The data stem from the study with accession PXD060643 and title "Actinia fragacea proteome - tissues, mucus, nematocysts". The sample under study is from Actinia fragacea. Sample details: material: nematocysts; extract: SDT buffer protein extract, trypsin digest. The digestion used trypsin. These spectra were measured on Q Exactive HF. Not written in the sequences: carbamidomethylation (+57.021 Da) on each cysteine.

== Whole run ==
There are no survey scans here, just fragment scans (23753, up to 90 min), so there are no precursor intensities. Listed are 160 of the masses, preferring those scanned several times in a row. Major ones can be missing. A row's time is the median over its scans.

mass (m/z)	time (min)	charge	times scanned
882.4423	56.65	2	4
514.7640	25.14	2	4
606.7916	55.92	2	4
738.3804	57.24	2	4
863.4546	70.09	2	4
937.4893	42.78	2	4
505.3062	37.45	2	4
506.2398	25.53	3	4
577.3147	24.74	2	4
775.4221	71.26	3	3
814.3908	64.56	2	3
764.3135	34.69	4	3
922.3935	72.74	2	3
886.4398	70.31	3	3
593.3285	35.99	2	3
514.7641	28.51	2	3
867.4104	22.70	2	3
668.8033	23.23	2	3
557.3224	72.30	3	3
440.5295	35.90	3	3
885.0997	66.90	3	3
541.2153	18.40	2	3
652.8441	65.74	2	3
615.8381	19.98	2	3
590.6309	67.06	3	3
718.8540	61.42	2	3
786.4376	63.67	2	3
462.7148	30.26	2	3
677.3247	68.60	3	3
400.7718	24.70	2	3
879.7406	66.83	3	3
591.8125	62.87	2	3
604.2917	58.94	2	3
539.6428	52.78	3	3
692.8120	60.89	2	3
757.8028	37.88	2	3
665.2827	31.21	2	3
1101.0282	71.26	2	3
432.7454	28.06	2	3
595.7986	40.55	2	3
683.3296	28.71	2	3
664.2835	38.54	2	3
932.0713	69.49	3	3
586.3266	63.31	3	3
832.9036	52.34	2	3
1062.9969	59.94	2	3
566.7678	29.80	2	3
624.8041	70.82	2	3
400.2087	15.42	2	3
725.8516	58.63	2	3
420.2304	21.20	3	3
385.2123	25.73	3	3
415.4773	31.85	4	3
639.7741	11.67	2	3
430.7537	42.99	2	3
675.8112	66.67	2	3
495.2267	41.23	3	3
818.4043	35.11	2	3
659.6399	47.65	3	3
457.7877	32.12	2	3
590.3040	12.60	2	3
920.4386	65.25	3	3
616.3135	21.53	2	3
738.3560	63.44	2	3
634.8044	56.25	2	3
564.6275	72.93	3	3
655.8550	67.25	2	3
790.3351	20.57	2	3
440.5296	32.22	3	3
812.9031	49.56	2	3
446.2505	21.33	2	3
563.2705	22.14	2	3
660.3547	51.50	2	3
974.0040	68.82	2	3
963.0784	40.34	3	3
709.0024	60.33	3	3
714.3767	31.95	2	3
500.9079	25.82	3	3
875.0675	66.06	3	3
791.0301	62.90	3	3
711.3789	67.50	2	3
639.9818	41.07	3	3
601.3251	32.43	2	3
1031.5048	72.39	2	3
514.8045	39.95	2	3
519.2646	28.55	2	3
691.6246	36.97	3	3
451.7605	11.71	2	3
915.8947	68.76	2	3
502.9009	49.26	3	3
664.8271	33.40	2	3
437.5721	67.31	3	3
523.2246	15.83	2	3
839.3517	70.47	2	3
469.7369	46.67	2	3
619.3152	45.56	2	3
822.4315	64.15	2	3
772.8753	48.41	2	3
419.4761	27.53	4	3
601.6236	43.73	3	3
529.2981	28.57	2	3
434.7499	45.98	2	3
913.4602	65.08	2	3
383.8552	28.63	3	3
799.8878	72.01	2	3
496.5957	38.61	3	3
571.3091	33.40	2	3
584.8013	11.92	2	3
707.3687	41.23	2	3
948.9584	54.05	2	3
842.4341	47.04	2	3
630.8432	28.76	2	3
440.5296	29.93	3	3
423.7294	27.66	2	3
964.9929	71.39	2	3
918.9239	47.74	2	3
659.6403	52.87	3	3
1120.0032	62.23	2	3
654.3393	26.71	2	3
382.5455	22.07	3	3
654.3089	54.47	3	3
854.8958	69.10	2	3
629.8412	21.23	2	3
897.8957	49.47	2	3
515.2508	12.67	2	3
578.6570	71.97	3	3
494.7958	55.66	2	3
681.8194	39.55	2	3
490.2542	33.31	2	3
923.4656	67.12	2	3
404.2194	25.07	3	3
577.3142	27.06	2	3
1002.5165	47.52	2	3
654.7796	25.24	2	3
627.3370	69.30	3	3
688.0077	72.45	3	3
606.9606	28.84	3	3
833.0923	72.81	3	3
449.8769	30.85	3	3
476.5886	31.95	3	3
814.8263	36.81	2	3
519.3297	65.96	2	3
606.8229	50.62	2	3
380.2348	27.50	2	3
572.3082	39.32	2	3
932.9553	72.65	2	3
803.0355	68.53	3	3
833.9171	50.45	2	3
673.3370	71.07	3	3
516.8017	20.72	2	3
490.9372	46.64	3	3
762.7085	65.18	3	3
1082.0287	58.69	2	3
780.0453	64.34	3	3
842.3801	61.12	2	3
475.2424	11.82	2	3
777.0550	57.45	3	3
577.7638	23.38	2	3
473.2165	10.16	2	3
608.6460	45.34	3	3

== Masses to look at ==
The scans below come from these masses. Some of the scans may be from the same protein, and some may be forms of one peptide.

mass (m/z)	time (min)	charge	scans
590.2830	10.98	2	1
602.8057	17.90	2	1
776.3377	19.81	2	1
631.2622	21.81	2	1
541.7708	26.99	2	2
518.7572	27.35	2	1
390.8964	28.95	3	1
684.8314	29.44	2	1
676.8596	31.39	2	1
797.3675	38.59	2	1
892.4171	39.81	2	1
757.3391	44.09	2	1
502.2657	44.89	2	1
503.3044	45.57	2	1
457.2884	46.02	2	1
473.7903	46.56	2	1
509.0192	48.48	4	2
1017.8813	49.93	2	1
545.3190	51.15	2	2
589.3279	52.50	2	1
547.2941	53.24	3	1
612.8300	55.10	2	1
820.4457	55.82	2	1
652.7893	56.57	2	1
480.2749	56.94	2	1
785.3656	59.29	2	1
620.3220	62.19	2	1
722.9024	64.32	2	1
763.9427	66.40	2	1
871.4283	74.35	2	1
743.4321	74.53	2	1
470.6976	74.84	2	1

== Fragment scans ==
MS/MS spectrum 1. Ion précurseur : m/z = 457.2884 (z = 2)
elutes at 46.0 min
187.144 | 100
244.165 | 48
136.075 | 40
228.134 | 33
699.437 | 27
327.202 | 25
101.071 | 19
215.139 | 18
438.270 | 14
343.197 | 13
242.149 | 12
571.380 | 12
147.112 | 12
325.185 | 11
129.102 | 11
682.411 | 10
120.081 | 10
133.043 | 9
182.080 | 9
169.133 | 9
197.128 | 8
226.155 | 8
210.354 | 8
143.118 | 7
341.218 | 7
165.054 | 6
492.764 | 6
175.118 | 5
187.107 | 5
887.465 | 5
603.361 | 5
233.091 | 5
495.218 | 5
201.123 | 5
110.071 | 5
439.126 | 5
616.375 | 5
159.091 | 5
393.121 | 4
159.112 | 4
Peptide matches: {"TLQLTIPK": "98%"}
Fragment matches:
- 101.071: imm Q
- 129.102: y1-H2O
- 147.112: y1
- 187.144: a2
- 197.128: b2-H2O
- 215.139: b2
- 226.155: y2-H2O
- 242.149: internal LQ
- 244.165: y2
- 325.185: b3-H2O
- 341.218: y6-H2O 2+
- 343.197: b3
- 438.270: b4-H2O
- 571.380: y5
- 682.411: y6-NH3
- 699.437: y6

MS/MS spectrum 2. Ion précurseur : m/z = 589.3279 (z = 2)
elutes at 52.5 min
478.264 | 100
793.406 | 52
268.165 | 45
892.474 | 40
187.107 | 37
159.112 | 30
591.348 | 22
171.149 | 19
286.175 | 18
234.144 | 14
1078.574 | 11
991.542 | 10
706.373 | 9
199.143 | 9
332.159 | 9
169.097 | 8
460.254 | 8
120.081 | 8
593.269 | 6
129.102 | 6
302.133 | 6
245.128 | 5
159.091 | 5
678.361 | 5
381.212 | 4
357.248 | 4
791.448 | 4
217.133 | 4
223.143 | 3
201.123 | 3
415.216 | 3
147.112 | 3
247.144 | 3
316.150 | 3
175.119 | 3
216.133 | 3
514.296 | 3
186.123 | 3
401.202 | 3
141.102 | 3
Peptide matches: {"VSVVSDIPFSK": "99%"}
Fragment matches:
- 120.081: imm F
- 129.102: y1-H2O
- 147.112: y1
- 159.112: a2
- 169.097: b2-H2O
- 171.149: internal VV-CO
- 187.107: b2
- 199.143: internal VV
- 216.133: y2-H2O
- 217.133: internal PF-CO
- 234.144: y2
- 245.128: internal PF
- 268.165: b3-H2O
- 286.175: b3
- 302.133: internal VSD
- 316.150: internal SDI
- 332.159: internal PFS
- 381.212: y3
- 401.202: internal VVSD
- 415.216: internal VSDI
- 460.254: y4-H2O
- 478.264: y4
- 591.348: y5
- 706.373: y6
- 793.406: y7
- 892.474: y8
- 991.542: y9
- 1078.574: y10

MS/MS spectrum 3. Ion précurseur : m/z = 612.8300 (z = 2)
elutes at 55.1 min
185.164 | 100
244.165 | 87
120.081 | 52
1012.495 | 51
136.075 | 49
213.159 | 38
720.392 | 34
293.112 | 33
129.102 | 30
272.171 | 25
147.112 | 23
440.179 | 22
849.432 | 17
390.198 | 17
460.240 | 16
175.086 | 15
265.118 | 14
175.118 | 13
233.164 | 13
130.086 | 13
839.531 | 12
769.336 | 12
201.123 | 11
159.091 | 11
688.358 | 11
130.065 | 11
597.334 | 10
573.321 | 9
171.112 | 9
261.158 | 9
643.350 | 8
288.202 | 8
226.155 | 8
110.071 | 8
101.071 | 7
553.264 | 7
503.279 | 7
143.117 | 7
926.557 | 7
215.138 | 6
Peptide matches: {"VIYEFITDPK": "99%"}
Fragment matches:
- 120.081: imm F
- 129.102: y1-H2O
- 130.086: y1-NH3
- 136.075: imm Y
- 147.112: y1
- 185.164: a2
- 213.159: b2
- 215.138: internal IT
- 226.155: y2-H2O
- 233.164: internal FI-CO
- 244.165: y2
- 261.158: internal FI
- 265.118: internal YE-CO
- 293.112: internal YE
- 390.198: internal EFI
- 440.179: internal YEF
- 460.240: y4
- 553.264: internal IYEF
- 573.321: y5
- 720.392: y6
- 849.432: y7
- 1012.495: y8

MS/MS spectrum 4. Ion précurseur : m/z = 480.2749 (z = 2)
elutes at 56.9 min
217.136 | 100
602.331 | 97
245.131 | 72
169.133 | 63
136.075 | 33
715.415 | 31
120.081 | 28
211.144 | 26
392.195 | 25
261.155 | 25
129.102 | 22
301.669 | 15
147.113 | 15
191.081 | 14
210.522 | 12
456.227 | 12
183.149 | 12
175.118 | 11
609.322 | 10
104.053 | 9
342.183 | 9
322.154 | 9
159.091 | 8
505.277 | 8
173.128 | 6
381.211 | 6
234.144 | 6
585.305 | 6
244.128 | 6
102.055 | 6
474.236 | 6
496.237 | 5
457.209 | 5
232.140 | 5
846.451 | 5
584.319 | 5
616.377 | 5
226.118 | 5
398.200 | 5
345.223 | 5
Peptide matches: {"LMIPLMNK": "99%"}
Fragment matches:
- 104.053: imm M
- 129.102: y1-H2O
- 147.113: y1
- 183.149: internal IP-CO
- 211.144: internal IP
- 217.136: a2
- 244.128: y2-NH3
- 245.131: b2
- 261.155: y2
- 301.669: y5 2+
- 342.183: internal MIP
- 392.195: y3
- 456.227: internal PLMN
- 505.277: y4
- 585.305: y5-NH3
- 602.331: y5
- 715.415: y6
- 846.451: y7

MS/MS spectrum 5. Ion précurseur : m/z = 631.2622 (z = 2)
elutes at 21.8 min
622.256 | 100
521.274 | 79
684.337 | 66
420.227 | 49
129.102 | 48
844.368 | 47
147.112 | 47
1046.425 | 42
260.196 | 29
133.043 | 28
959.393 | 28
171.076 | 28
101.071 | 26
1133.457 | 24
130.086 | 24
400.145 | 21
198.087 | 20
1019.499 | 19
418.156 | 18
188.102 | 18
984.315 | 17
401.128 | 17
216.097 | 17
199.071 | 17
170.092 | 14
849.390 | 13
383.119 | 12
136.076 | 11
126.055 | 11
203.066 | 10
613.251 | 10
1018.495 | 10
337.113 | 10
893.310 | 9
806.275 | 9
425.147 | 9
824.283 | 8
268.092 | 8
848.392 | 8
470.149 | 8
Peptide matches: {"QSSDCYTCLK": "99%"}
Fragment matches:
- 101.071: a1
- 129.102: y1-H2O
- 130.086: y1-NH3
- 133.043: imm C(cam)
- 136.076: imm Y
- 147.112: y1
- 188.102: a2
- 198.087: b2-H2O
- 199.071: b2-NH3
- 203.066: internal SD
- 216.097: b2
- 260.196: y2
- 400.145: b4-H2O
- 401.128: b4-NH3
- 418.156: b4
- 420.227: y3
- 425.147: internal CYT
- 521.274: y4
- 622.256: prec-H2O 2+
- 684.337: y5
- 824.283: b7-H2O
- 844.368: y6
- 959.393: y7
- 984.315: b8-H2O
- 1046.425: y8
- 1133.457: y9

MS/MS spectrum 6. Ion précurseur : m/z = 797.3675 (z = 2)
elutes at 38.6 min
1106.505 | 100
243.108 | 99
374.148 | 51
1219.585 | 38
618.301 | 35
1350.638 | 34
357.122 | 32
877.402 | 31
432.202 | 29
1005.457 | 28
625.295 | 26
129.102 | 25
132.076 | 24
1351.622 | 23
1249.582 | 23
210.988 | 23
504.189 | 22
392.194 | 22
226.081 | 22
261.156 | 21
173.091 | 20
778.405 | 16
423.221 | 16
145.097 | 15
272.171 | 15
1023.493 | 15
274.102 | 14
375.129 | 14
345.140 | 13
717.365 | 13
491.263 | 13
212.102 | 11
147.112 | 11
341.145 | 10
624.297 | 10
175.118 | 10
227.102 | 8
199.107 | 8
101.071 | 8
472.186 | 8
Peptide matches: {"ATGDPENMSTVVMNK": "99%"}
Fragment matches:
- 129.102: y1-H2O
- 145.097: a2
- 147.112: y1
- 173.091: b2
- 212.102: b3-H2O
- 261.156: y2
- 274.102: internal TGD
- 341.145: internal PEN
- 345.140: b4
- 357.122: internal ENM-H2O
- 375.129: internal ENM
- 392.194: y3
- 472.186: internal PENM
- 491.263: y4
- 625.295: y11 2+
- 778.405: y7
- 1023.493: y9
- 1249.582: y11

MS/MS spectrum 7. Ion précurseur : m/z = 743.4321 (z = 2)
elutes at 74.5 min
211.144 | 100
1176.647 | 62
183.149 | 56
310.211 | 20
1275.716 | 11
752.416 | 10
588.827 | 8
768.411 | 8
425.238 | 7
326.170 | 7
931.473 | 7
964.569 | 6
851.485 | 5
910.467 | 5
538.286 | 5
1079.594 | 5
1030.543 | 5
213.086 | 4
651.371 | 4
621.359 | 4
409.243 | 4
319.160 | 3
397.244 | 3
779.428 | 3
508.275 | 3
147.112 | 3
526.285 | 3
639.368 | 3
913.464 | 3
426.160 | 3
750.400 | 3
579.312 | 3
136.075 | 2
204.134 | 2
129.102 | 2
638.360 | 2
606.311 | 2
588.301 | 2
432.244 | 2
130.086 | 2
Peptide matches: unidentified

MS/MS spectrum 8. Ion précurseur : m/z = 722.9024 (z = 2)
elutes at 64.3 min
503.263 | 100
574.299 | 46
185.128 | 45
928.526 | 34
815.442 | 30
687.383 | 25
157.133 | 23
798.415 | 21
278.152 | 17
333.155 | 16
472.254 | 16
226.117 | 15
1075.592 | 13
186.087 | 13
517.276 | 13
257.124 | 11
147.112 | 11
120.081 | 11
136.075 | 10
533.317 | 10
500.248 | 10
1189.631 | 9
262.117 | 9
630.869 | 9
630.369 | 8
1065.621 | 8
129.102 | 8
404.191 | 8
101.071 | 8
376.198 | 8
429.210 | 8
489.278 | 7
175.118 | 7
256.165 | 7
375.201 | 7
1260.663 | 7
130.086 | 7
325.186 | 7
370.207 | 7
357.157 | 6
Peptide matches: {"IAANFLQIAPQMK": "99%"}
Fragment matches:
- 101.071: imm Q
- 120.081: imm F
- 129.102: y1-H2O
- 130.086: y1-NH3
- 147.112: y1
- 157.133: a2
- 185.128: b2
- 186.087: internal AN
- 226.117: internal PQ
- 256.165: b3
- 257.124: internal AAN
- 262.117: internal NF
- 278.152: y2
- 333.155: internal ANF
- 357.157: internal PQM
- 370.207: b4
- 375.201: internal NFL
- 404.191: internal AANF
- 489.278: a5
- 500.248: b5-NH3
- 503.263: y4
- 517.276: b5
- 574.299: y5
- 687.383: y6
- 798.415: y7-NH3
- 815.442: y7
- 928.526: y8
- 1075.592: y9
- 1189.631: y10
- 1260.663: y11

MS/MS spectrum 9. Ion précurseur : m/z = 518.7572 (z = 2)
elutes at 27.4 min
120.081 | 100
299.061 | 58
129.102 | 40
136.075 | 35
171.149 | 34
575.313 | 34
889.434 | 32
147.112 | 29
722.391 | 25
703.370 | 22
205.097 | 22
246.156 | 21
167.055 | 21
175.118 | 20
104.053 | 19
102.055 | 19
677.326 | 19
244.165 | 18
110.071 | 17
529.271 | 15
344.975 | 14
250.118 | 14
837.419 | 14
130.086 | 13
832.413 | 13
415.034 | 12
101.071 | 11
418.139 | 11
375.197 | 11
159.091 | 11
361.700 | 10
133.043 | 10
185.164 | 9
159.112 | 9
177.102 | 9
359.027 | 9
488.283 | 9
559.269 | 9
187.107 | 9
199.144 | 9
Peptide matches: {"FGEQSLEAR": "99%"}
Fragment matches:
- 101.071: imm Q
- 102.055: imm E
- 120.081: imm F
- 175.118: y1
- 177.102: a2
- 205.097: b2
- 246.156: y2
- 375.197: y3
- 488.283: y4
- 575.313: y5
- 703.370: y6
- 832.413: y7
- 889.434: y8

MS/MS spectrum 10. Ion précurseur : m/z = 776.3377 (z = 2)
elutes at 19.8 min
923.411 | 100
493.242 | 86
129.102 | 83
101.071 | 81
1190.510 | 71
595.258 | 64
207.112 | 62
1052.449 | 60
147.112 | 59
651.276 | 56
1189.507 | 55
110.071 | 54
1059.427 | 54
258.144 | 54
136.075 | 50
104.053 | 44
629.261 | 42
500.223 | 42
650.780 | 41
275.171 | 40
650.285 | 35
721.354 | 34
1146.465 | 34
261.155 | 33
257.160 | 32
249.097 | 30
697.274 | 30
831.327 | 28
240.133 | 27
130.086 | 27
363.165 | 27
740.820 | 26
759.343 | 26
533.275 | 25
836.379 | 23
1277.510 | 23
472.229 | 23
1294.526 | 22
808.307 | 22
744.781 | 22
Peptide matches: {"AYQHESDLDSMQK": "99%"}
Fragment matches:
- 101.071: imm Q
- 104.053: imm M
- 110.071: imm H
- 129.102: y1-H2O
- 130.086: y1-NH3
- 136.075: imm Y
- 147.112: y1
- 207.112: a2
- 257.160: y2-H2O
- 258.144: y2-NH3
- 275.171: y2
- 363.165: b3
- 472.229: a4
- 493.242: y4
- 500.223: b4
- 595.258: y10 2+
- 629.261: b5
- 650.285: y11-H2O 2+
- 650.780: y11-NH3 2+
- 651.276: y11-NH3 2+ iso1
- 721.354: y6
- 740.820: y12 2+
- 831.327: b7
- 836.379: y7
- 923.411: y8
- 1052.449: y9
- 1059.427: b9
- 1146.465: b10
- 1189.507: y10
- 1190.510: y10 iso1
- 1277.510: b11

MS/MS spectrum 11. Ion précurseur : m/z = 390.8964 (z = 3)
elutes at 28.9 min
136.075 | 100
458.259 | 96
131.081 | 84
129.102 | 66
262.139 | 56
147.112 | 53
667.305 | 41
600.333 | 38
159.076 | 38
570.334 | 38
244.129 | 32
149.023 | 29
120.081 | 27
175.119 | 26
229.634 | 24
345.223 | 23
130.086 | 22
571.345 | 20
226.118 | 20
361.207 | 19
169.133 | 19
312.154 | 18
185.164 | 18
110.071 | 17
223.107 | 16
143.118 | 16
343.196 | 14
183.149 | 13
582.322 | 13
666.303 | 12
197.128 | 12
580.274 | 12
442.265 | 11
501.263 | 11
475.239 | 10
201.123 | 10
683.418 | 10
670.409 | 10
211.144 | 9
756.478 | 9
Peptide matches: {"SAVDKVIPVDK": "99%"}
Fragment matches:
- 129.102: y1-H2O
- 130.086: y1-NH3
- 131.081: a2
- 147.112: y1
- 159.076: b2
- 169.133: internal PV-CO
- 183.149: internal IP-CO
- 197.128: internal PV
- 211.144: internal IP
- 229.634: y4 2+
- 244.129: y2-H2O
- 262.139: y2
- 312.154: internal PVD
- 343.196: y3-H2O
- 361.207: y3
- 442.265: internal VDKV
- 458.259: y4
- 501.263: b5
- 571.345: y5
- 582.322: b6-H2O
- 600.333: b6
- 670.409: y6

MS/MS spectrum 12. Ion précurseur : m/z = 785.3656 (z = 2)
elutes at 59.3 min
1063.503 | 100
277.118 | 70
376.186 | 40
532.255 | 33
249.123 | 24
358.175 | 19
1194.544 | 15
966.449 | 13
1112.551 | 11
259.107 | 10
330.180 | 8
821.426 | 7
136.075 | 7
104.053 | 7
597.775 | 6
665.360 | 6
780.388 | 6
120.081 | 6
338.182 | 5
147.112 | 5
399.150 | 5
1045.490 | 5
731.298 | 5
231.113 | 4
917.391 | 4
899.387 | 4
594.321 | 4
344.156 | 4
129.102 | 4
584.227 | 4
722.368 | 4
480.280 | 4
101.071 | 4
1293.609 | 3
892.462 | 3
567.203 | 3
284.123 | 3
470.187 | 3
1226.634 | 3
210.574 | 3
Peptide matches: {"EFVMPGEDANFSVK": "99%"}
Fragment matches:
- 104.053: imm M
- 120.081: imm F
- 129.102: y1-H2O
- 147.112: y1
- 249.123: a2
- 259.107: b2-H2O
- 277.118: b2
- 284.123: internal PGE
- 358.175: b3-H2O
- 376.186: b3
- 399.150: internal PGED
- 470.187: internal PGEDA
- 480.280: y4
- 532.255: y10 2+
- 584.227: internal PGEDAN
- 594.321: y5
- 597.775: y11 2+
- 665.360: y6
- 780.388: y7
- 966.449: y9
- 1045.490: y10-H2O
- 1063.503: y10
- 1194.544: y11
- 1293.609: y12

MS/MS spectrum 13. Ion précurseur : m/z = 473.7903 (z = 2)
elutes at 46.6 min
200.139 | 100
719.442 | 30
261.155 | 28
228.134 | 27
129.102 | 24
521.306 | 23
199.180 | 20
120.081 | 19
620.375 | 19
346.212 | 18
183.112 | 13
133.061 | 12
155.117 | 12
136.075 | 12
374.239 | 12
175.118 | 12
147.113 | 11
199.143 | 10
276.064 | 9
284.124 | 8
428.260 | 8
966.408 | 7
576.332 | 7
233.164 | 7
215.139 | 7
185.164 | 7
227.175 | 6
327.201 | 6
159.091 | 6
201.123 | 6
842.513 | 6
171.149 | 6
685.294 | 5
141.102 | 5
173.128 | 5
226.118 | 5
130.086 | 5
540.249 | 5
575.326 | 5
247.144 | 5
Peptide matches: {"NIVVFINK": "99%"}
Fragment matches:
- 120.081: imm F
- 129.102: y1-H2O
- 130.086: y1-NH3
- 147.113: y1
- 171.149: internal VV-CO
- 199.143: internal VV
- 200.139: a2
- 228.134: b2
- 247.144: internal VF
- 261.155: y2
- 327.201: b3
- 346.212: internal VVF
- 374.239: y3
- 521.306: y4
- 620.375: y5
- 719.442: y6

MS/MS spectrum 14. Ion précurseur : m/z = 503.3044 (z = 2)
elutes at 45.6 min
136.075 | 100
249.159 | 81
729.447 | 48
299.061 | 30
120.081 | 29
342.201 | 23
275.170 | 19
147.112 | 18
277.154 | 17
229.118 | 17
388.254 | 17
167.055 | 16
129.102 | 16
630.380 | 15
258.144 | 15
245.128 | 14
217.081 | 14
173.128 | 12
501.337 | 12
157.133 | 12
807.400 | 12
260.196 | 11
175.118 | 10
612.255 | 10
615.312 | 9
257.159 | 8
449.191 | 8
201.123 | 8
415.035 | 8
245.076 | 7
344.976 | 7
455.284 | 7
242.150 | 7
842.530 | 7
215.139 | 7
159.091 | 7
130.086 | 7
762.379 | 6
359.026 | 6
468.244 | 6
Peptide matches: {"YLIDIIQK": "99%"}
Fragment matches:
- 129.102: y1-H2O
- 130.086: y1-NH3
- 136.075: imm Y
- 147.112: y1
- 201.123: internal ID-CO
- 229.118: internal ID
- 242.150: internal IQ
- 249.159: a2
- 257.159: y2-H2O
- 258.144: y2-NH3
- 275.170: y2
- 277.154: b2
- 342.201: internal LID
- 388.254: y3
- 455.284: internal LIDI
- 501.337: y4
- 729.447: y6
- 842.530: y7

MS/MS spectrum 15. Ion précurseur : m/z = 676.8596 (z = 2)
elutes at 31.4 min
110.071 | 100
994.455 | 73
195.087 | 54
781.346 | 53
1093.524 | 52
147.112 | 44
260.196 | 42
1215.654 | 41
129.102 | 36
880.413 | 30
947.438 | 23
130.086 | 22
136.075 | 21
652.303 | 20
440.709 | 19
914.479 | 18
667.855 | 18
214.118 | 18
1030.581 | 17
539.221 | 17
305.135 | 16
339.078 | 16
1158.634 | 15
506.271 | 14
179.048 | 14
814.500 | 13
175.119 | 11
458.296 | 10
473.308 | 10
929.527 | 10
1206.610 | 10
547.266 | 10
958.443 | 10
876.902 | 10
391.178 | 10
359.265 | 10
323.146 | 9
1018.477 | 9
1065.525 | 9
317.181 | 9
Peptide matches: {"HGQTDVE(me)VNVIK": "70%"}
Fragment matches:
- 110.071: imm H
- 129.102: y1-H2O
- 130.086: y1-NH3
- 147.112: y1
- 195.087: b2
- 214.118: internal VN
- 260.196: y2
- 305.135: b3-H2O
- 323.146: b3
- 359.265: y3
- 391.178: b7 2+
- 440.709: b8 2+
- 473.308: y4
- 539.221: b5
- 547.266: b10 2+
- 667.855: prec-H2O 2+
- 781.346: b7
- 814.500: y7
- 880.413: b8
- 929.527: y8
- 994.455: b9
- 1030.581: y9
- 1065.525: a10
- 1093.524: b10
- 1158.634: y10
- 1206.610: b11
- 1215.654: y11

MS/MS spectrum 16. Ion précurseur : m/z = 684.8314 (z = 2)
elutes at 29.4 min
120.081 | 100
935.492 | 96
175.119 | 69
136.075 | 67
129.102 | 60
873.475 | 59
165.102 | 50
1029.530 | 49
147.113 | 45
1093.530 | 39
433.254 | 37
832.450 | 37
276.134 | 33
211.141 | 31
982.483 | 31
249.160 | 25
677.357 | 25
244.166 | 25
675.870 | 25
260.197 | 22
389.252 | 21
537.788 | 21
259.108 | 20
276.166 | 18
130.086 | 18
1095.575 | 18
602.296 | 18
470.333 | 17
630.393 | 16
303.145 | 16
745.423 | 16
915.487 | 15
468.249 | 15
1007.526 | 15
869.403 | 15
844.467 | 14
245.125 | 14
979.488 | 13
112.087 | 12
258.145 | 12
Peptide matches: {"FQNM(ox)SDQIITR": "99%"}
Fragment matches:
- 112.087: imm R-NH3
- 120.081: imm F
- 175.119: y1
- 259.108: b2-NH3
- 276.134: b2
- 276.166: y2
- 389.252: y3
- 602.296: y10-H2O 2+
- 630.393: y5
- 745.423: y6
- 832.450: y7
- 915.487: y8-CH4SO
- 979.488: y8
- 1029.530: y9-CH4SO
- 1093.530: y9

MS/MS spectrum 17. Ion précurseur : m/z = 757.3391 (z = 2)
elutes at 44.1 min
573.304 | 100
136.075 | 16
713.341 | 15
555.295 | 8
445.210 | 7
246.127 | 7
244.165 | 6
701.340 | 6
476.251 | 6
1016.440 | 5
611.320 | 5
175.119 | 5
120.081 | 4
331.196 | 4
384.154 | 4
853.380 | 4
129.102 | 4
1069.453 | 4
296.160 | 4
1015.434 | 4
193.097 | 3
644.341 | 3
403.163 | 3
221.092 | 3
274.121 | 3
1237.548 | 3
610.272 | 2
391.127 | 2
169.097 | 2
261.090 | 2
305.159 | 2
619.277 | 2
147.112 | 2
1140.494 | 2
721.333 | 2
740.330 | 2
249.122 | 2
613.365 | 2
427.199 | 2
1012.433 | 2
Peptide matches: {"FEPATDWSSCSVK": "90%"}
Fragment matches:
- 120.081: imm F
- 129.102: y1-H2O
- 147.112: y1
- 249.122: a2
- 427.199: y7 2+
- 445.210: b4
- 610.272: y11-H2O 2+
- 619.277: y11 2+
- 853.380: y7
- 1069.453: y9
- 1140.494: y10
- 1237.548: y11

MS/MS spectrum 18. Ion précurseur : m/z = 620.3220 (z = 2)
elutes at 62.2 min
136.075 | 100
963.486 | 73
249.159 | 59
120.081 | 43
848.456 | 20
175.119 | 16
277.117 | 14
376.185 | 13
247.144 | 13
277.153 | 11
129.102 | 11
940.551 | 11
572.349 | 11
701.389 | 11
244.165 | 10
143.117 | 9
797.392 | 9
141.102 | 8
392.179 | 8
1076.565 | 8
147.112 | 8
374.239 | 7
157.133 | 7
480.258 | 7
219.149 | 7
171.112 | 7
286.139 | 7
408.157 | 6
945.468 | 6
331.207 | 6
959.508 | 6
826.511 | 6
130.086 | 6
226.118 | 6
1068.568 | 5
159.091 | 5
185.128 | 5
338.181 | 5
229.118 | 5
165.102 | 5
Peptide matches: {"YLDFEQLGVR": "99%"}
Fragment matches:
- 120.081: imm F
- 136.075: imm Y
- 143.117: internal LG-CO
- 171.112: internal LG
- 175.119: y1
- 229.118: internal LD
- 249.159: a2
- 277.117: internal FE
- 277.153: b2
- 331.207: y3
- 376.185: internal LDF
- 392.179: b3
- 572.349: y5
- 701.389: y6
- 848.456: y7
- 945.468: y8-H2O
- 963.486: y8
- 1076.565: y9

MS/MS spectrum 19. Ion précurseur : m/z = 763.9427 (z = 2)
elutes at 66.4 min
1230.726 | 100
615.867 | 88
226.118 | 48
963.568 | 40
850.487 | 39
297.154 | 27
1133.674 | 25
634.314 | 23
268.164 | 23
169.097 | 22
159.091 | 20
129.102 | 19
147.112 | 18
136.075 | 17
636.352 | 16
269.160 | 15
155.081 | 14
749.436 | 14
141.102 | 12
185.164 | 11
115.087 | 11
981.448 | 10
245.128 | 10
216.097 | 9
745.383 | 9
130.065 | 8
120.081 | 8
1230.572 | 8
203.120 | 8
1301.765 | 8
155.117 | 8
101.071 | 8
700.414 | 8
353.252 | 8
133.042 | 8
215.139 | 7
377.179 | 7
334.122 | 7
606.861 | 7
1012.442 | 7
Peptide matches: {"GAPAPGILTLTTSLSK": "98%"}
Fragment matches:
- 101.071: a2
- 129.102: y1-H2O
- 141.102: internal AP-CO
- 147.112: y1
- 155.081: internal PG
- 169.097: internal AP
- 215.139: internal LT
- 226.118: b3
- 268.164: internal PGI
- 269.160: a4
- 297.154: b4
- 606.861: y12-H2O 2+
- 615.867: y12 2+
- 636.352: y6
- 749.436: y7
- 850.487: y8
- 963.568: y9
- 1133.674: y11
- 1230.726: y12
- 1301.765: y13

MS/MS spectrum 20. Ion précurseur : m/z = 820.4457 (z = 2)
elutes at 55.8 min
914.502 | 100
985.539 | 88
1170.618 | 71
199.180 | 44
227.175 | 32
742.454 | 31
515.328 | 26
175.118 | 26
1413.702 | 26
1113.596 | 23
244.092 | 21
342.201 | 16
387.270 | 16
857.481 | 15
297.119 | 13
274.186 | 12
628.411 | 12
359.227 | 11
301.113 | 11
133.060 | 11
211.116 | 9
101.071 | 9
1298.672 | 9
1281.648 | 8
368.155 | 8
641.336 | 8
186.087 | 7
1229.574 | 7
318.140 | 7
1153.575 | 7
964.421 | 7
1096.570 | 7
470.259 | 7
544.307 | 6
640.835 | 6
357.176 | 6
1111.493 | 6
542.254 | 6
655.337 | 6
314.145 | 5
Peptide matches: {"LLDQGQAGDNLGALVR": "99%"}
Fragment matches:
- 101.071: imm Q
- 175.118: y1
- 186.087: internal QG
- 199.180: a2
- 227.175: b2
- 244.092: internal DQ
- 274.186: y2
- 301.113: internal DQG
- 314.145: internal QGQ
- 342.201: b3
- 357.176: internal LDQ
- 387.270: y3
- 470.259: b4
- 515.328: y5
- 628.411: y6
- 640.835: y13-H2O 2+
- 641.336: y13-H2O 2+ iso1
- 655.337: b6
- 742.454: y7
- 857.481: y8
- 914.502: y9
- 985.539: y10
- 1096.570: y11-NH3
- 1113.596: y11
- 1170.618: y12
- 1281.648: y13-NH3
- 1298.672: y13
- 1413.702: y14

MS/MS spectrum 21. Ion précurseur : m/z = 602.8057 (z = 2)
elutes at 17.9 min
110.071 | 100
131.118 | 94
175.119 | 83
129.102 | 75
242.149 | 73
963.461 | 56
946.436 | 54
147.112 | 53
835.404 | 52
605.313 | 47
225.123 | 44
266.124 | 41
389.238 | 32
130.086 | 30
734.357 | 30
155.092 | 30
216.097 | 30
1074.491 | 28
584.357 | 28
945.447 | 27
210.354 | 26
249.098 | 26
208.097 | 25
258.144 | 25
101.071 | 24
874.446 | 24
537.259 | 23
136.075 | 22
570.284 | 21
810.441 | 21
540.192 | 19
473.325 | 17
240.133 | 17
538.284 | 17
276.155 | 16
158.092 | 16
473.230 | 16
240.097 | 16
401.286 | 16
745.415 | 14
Peptide matches: {"LQQTESELEK": "99%"}
Fragment matches:
- 101.071: imm Q
- 129.102: y1-H2O
- 130.086: y1-NH3
- 147.112: y1
- 225.123: b2-NH3
- 242.149: b2
- 258.144: y2-H2O
- 276.155: y2
- 389.238: y3
- 473.230: y8-H2O 2+
- 537.259: y9-H2O 2+
- 605.313: y5
- 734.357: y6
- 835.404: y7
- 945.447: y8-H2O
- 946.436: y8-NH3
- 963.461: y8
- 1074.491: y9-NH3

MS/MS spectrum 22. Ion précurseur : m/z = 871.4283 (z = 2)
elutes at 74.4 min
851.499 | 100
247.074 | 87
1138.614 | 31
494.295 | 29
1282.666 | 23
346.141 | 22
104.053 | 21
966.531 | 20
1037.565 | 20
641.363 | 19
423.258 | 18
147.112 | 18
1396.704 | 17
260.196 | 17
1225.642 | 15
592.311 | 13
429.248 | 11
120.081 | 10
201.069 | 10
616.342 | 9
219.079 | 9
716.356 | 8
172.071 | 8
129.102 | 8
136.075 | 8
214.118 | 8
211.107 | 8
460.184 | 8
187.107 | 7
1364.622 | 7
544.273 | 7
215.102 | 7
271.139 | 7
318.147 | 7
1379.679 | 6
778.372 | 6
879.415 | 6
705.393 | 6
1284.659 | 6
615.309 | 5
Peptide matches: {"MDVNGSTADPLFAYLK": "99%"}
Fragment matches:
- 104.053: imm M
- 120.081: imm F
- 129.102: y1-H2O
- 136.075: imm Y
- 147.112: y1
- 172.071: internal NG
- 187.107: internal DV-CO
- 214.118: internal VN
- 215.102: internal DV
- 219.079: a2
- 247.074: b2
- 260.196: y2
- 271.139: internal VNG
- 318.147: a3
- 346.141: b3
- 423.258: y3
- 429.248: internal PLFA
- 460.184: b4
- 494.295: y4
- 592.311: internal PLFAY
- 641.363: y5
- 705.393: internal PLFAYL
- 851.499: y7
- 966.531: y8
- 1037.565: y9
- 1138.614: y10
- 1225.642: y11
- 1282.666: y12
- 1379.679: y13-NH3
- 1396.704: y13

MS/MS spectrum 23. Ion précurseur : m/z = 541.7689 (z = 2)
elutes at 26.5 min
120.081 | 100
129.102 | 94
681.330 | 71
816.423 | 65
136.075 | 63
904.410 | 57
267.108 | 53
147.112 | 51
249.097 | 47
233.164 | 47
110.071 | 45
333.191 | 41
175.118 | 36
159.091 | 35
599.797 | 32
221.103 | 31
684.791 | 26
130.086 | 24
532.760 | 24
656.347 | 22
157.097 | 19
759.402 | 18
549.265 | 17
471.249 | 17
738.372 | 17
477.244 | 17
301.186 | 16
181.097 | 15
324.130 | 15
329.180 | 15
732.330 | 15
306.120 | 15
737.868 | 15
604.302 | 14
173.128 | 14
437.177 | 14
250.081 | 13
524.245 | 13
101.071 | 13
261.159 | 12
Peptide matches: {"EHGPLSEWK": "99%"}
Fragment matches:
- 110.071: imm H
- 129.102: y1-H2O
- 130.086: y1-NH3
- 147.112: y1
- 159.091: imm W
- 249.097: b2-H2O
- 267.108: b2
- 306.120: b3-H2O
- 324.130: b3
- 333.191: y2
- 477.244: y8 2+
- 532.760: prec-H2O 2+
- 549.265: y4
- 732.330: b7-H2O
- 759.402: y6
- 816.423: y7

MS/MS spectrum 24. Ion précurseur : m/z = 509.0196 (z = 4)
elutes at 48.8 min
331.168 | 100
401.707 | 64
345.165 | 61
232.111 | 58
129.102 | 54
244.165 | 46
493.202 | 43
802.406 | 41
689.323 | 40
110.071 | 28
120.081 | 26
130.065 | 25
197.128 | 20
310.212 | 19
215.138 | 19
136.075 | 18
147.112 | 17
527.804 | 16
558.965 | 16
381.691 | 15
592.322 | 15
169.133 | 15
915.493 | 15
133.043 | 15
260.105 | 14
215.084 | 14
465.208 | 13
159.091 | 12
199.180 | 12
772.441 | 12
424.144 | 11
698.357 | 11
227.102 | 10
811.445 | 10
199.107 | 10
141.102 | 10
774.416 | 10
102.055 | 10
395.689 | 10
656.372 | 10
Peptide matches: no confident match

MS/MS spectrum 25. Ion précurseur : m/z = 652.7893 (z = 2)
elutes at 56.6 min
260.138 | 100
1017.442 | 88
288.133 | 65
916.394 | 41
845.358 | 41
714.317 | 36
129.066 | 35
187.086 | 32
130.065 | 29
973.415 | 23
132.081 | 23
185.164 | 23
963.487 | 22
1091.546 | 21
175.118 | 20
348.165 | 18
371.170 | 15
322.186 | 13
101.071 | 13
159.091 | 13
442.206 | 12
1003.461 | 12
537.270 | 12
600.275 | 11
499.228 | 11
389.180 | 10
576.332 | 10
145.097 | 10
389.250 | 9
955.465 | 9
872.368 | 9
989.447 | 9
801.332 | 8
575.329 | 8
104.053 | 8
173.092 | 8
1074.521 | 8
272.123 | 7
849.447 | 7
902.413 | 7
Peptide matches: none found

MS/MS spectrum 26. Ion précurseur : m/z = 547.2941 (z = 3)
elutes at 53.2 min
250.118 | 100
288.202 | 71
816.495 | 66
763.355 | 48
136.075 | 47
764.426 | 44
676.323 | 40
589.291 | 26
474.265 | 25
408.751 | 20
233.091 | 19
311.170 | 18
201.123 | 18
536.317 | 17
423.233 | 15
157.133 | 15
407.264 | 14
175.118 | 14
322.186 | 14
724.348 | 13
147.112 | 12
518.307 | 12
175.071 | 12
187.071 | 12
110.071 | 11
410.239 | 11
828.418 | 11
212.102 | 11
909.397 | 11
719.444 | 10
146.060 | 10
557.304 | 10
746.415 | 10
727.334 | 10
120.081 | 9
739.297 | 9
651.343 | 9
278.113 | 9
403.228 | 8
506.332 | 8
Peptide matches: none found

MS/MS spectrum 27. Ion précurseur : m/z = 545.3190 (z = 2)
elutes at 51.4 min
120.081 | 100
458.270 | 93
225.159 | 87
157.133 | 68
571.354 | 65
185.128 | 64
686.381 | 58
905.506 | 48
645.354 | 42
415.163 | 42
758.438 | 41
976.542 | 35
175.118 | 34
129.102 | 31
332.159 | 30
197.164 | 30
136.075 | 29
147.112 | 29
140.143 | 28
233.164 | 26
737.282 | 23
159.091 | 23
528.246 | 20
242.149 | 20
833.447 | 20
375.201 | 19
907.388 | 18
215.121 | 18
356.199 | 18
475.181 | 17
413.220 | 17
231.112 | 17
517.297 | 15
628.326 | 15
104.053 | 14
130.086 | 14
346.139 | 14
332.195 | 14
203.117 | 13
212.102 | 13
Peptide matches: {"IAFLQEQLK": "99%"}
Fragment matches:
- 120.081: imm F
- 129.102: y1-H2O
- 130.086: y1-NH3
- 147.112: y1
- 157.133: a2
- 185.128: b2
- 332.195: b3
- 517.297: y4
- 628.326: y5-NH3
- 645.354: y5
- 758.438: y6
- 905.506: y7
- 976.542: y8

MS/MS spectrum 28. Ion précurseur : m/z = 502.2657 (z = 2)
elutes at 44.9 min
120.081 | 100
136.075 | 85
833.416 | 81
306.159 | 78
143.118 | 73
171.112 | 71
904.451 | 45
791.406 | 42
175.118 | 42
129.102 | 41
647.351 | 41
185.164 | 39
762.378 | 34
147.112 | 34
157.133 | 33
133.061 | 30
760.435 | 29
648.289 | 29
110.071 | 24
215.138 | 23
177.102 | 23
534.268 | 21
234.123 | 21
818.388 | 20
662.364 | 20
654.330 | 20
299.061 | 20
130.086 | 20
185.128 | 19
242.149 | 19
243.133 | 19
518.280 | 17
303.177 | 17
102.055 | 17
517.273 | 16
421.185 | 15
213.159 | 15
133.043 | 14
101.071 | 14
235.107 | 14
Peptide matches: {"VAADLIDMR": "99%"}
Fragment matches:
- 143.118: a2
- 171.112: b2
- 175.118: y1
- 242.149: b3
- 306.159: y2
- 421.185: y3
- 534.268: y4
- 647.351: y5
- 762.378: y6
- 833.416: y7
- 904.451: y8

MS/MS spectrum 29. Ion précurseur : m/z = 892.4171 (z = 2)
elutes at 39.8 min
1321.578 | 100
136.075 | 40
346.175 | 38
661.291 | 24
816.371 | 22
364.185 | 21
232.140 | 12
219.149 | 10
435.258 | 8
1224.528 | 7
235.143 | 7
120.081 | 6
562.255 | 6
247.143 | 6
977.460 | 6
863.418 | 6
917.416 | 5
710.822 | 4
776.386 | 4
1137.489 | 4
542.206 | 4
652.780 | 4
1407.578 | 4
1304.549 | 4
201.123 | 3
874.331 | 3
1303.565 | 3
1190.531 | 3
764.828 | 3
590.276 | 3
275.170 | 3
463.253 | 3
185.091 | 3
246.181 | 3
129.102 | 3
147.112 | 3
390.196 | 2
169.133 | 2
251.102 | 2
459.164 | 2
Peptide matches: {"LSYVPSCNSTITNDGR": "99%"}
Fragment matches:
- 136.075: imm Y
- 185.091: internal PS
- 201.123: b2
- 232.140: y2
- 251.102: internal SY
- 346.175: b3-H2O
- 364.185: b3
- 435.258: a4
- 459.164: internal PSCN
- 463.253: b4
- 562.255: y5
- 652.780: y12-NH3 2+
- 661.291: y12 2+
- 710.822: y13 2+
- 776.386: y7
- 863.418: y8
- 977.460: y9
- 1137.489: y10
- 1224.528: y11
- 1303.565: y12-H2O
- 1304.549: y12-NH3
- 1321.578: y12

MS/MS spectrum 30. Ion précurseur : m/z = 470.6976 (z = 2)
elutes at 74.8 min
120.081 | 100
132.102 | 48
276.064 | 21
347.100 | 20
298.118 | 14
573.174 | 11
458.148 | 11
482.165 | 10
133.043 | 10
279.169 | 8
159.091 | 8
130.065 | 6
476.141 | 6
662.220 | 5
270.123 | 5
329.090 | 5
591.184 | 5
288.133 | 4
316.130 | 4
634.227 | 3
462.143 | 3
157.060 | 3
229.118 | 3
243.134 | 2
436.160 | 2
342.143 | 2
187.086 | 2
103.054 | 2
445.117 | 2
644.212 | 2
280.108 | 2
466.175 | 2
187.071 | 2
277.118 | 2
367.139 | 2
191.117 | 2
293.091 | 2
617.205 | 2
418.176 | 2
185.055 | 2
Peptide matches: {"EWCDAFL": "65%"}
Fragment matches:
- 120.081: imm F
- 132.102: y1
- 133.043: imm C(cam)
- 159.091: imm W
- 187.071: internal DA
- 276.064: internal CD
- 279.169: y2
- 288.133: a2
- 298.118: b2-H2O
- 316.130: b2
- 347.100: internal CDA
- 458.148: b3-H2O
- 462.143: internal WCD
- 573.174: b4-H2O
- 591.184: b4
- 634.227: a5
- 644.212: b5-H2O
- 662.220: b5

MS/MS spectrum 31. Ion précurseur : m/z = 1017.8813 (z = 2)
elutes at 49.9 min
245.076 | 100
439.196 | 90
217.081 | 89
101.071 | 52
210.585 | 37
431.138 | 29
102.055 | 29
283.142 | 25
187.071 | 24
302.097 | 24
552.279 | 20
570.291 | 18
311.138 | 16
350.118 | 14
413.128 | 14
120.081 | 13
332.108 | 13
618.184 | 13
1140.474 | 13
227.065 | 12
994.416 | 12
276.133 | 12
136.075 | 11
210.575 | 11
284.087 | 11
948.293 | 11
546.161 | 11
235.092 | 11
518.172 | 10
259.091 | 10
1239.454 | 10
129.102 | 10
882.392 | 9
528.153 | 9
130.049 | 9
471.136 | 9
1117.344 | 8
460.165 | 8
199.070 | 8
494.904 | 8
Peptide matches: {"YFQISNEEEDDEGEDES": "90%"}
Fragment matches:
- 101.071: imm Q
- 102.055: imm E
- 120.081: imm F
- 136.075: imm Y
- 187.071: internal EG
- 217.081: y2-H2O
- 227.065: internal ED-H2O
- 235.092: y2
- 245.076: internal ED
- 259.091: internal EE
- 276.133: internal FQ
- 283.142: a2
- 284.087: internal DEG-H2O
- 302.097: internal DEG
- 311.138: b2
- 332.108: y3-H2O
- 350.118: y3
- 431.138: internal DEGE
- 439.196: b3
- 460.165: internal SNEE
- 518.172: y5-H2O
- 552.279: b4
- 882.392: b7
- 994.416: b8-NH3
- 1140.474: b9

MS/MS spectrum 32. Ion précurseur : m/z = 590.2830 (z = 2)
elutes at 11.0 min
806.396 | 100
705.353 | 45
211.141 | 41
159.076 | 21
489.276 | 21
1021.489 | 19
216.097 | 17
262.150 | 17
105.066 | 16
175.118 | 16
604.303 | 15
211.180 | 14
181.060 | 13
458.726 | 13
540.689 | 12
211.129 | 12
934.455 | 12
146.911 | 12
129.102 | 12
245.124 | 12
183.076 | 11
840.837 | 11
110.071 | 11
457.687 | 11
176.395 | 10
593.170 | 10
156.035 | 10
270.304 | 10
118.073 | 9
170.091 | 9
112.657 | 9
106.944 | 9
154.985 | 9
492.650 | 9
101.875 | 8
Peptide matches: {"ASSQTTDNLSR": "99%"}
Fragment matches:
- 159.076: b2
- 175.118: y1
- 216.097: internal SQ
- 245.124: y2-NH3
- 262.150: y2
- 458.726: y8-H2O 2+
- 489.276: y4
- 604.303: y5
- 705.353: y6
- 806.396: y7
- 934.455: y8
- 1021.489: y9

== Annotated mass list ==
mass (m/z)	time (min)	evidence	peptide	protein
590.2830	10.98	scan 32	ASSQTTDNLSR	Microtubule-associated protein RP/EB family member 1-like (A0A6P8H7L8)
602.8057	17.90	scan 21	LQQTESELEK	Tropomyosin-2-like (A0A6P8I3W1)
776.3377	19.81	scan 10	AYQHESDLDSMQK	Tropomyosin-2-like (A0A6P8I3W1)
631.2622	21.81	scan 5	QSSDCYTCLK	Barrier-to-autointegration factor-like protein (A0A6P8HSL3)
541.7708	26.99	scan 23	EHGPLSEWK	60S ribosomal protein L10-like (A0A6P8J675)
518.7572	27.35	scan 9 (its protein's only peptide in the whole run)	FGEQSLEAR	Persulfide dioxygenase ETHE1, mitochondrial (A0A6P8H1C3) (rests on one peptide)
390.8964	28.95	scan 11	SAVDKVIPVDK	Microtubule-associated protein RP/EB family member 1-like (A0A6P8H7L8)
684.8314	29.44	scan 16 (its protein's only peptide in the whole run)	FQNM(ox)SDQIITR	Heat shock factor-binding protein 1 (A0A6P8ICN9) (rests on one peptide)
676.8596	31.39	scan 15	HGQTDVE(me)VNVIK (uncertain)	Microtubule-associated protein RP/EB family member 1-like (A0A6P8H7L8), if the peptide is right
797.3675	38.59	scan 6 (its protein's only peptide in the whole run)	ATGDPENMSTVVMNK	Trafficking protein particle complex subunit 12-like (A0A6P8HJM8) (rests on one peptide)
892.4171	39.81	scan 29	LSYVPSCNSTITNDGR	carbonic anhydrase (A0A6P8HEW8)
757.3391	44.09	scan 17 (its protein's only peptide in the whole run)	FEPATDWSSCSVK	Zinc metalloproteinase-disintegrin-like atrase-A (A0A6P8I559) (rests on one peptide)
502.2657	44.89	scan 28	VAADLIDMR	Formimidoyltransferase-cyclodeaminase (A0A6P8H8H9)
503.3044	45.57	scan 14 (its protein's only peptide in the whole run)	YLIDIIQK	Tripartite motif-containing protein 59-like (A0A6P8H854) (rests on one peptide)
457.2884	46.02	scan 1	TLQLTIPK	carbonic anhydrase (A0A6P8HEW8)
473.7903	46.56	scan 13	NIVVFINK	Elongation factor Tu (A0A6P8JA76)
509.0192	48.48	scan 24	not assigned	-
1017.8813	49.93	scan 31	YFQISNEEEDDEGEDES	Large ribosomal subunit protein eL22 (A0A6P8IIW2)
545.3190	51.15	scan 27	IAFLQEQLK	Tropomyosin-2-like (A0A6P8I3W1)
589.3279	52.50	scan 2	VSVVSDIPFSK	Large ribosomal subunit protein eL22 (A0A6P8IIW2)
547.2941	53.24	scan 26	not assigned	-
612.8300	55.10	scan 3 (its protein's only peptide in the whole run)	VIYEFITDPK	sphingolipid 4-desaturase (A0A6P8IG18) (rests on one peptide)
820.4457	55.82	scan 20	LLDQGQAGDNLGALVR	Elongation factor Tu (A0A6P8JA76)
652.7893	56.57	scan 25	not assigned	-
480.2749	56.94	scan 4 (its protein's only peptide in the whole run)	LMIPLMNK	Cytochrome P450 3A2-like (A0A6P8H991) (rests on one peptide)
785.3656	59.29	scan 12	EFVMPGEDANFSVK	Elongation factor Tu (A0A6P8JA76)
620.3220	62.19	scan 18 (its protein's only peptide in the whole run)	YLDFEQLGVR	D-arabinitol dehydrogenase 1-like (A0A6P8I494) (rests on one peptide)
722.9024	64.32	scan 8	IAANFLQIAPQMK	Rho guanine nucleotide exchange factor 7-like isoform X1 (A0A6P8IPT7)
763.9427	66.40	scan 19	GAPAPGILTLTTSLSK	Rho guanine nucleotide exchange factor 7-like isoform X1 (A0A6P8IPT7)
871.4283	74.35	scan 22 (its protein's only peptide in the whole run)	MDVNGSTADPLFAYLK	Glutathione peroxidase (A0A6P8HZM0) (rests on one peptide)
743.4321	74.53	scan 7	not assigned	-
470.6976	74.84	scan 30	EWCDAFL (uncertain)	Barrier-to-autointegration factor-like protein (A0A6P8HSL3), if the peptide is right

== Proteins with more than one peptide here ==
- Scans 1 and 29: 2 peptides of carbonic anhydrase (LOC116291885, A0A6P8HEW8, Actinia tenebrosa). These scans cover residues 53-76 of its 289 residues.
- Scans 2 and 31: 2 peptides of Large ribosomal subunit protein eL22 (LOC116301760, A0A6P8IIW2, Actinia tenebrosa). These scans cover residues 66-76 and 110-126 of its 126 residues.
- Scans 8 and 19: 2 peptides of Rho guanine nucleotide exchange factor 7-like isoform X1 (LOC116303476, A0A6P8IPT7, Actinia tenebrosa). These scans cover residues 317-329 and 361-376 of its 867 residues.
- Scans 10, 21 and 27: 3 peptides of Tropomyosin-2-like (LOC116295717, A0A6P8I3W1, Actinia tenebrosa). These scans cover residues 44-56, 135-144 and 191-199 of its 252 residues.
- Scans 11 and 32: 2 peptides of Microtubule-associated protein RP/EB family member 1-like (LOC116288783, A0A6P8H7L8, Actinia tenebrosa). These scans cover residues 7-17 and 85-95 of its 274 residues. Scan 15 may belong here too.
- Scans 12, 13 and 20: 3 peptides of Elongation factor Tu (LOC116308379, A0A6P8JA76, Actinia tenebrosa). These scans cover residues 185-192, 322-337 and 406-419 of its 451 residues.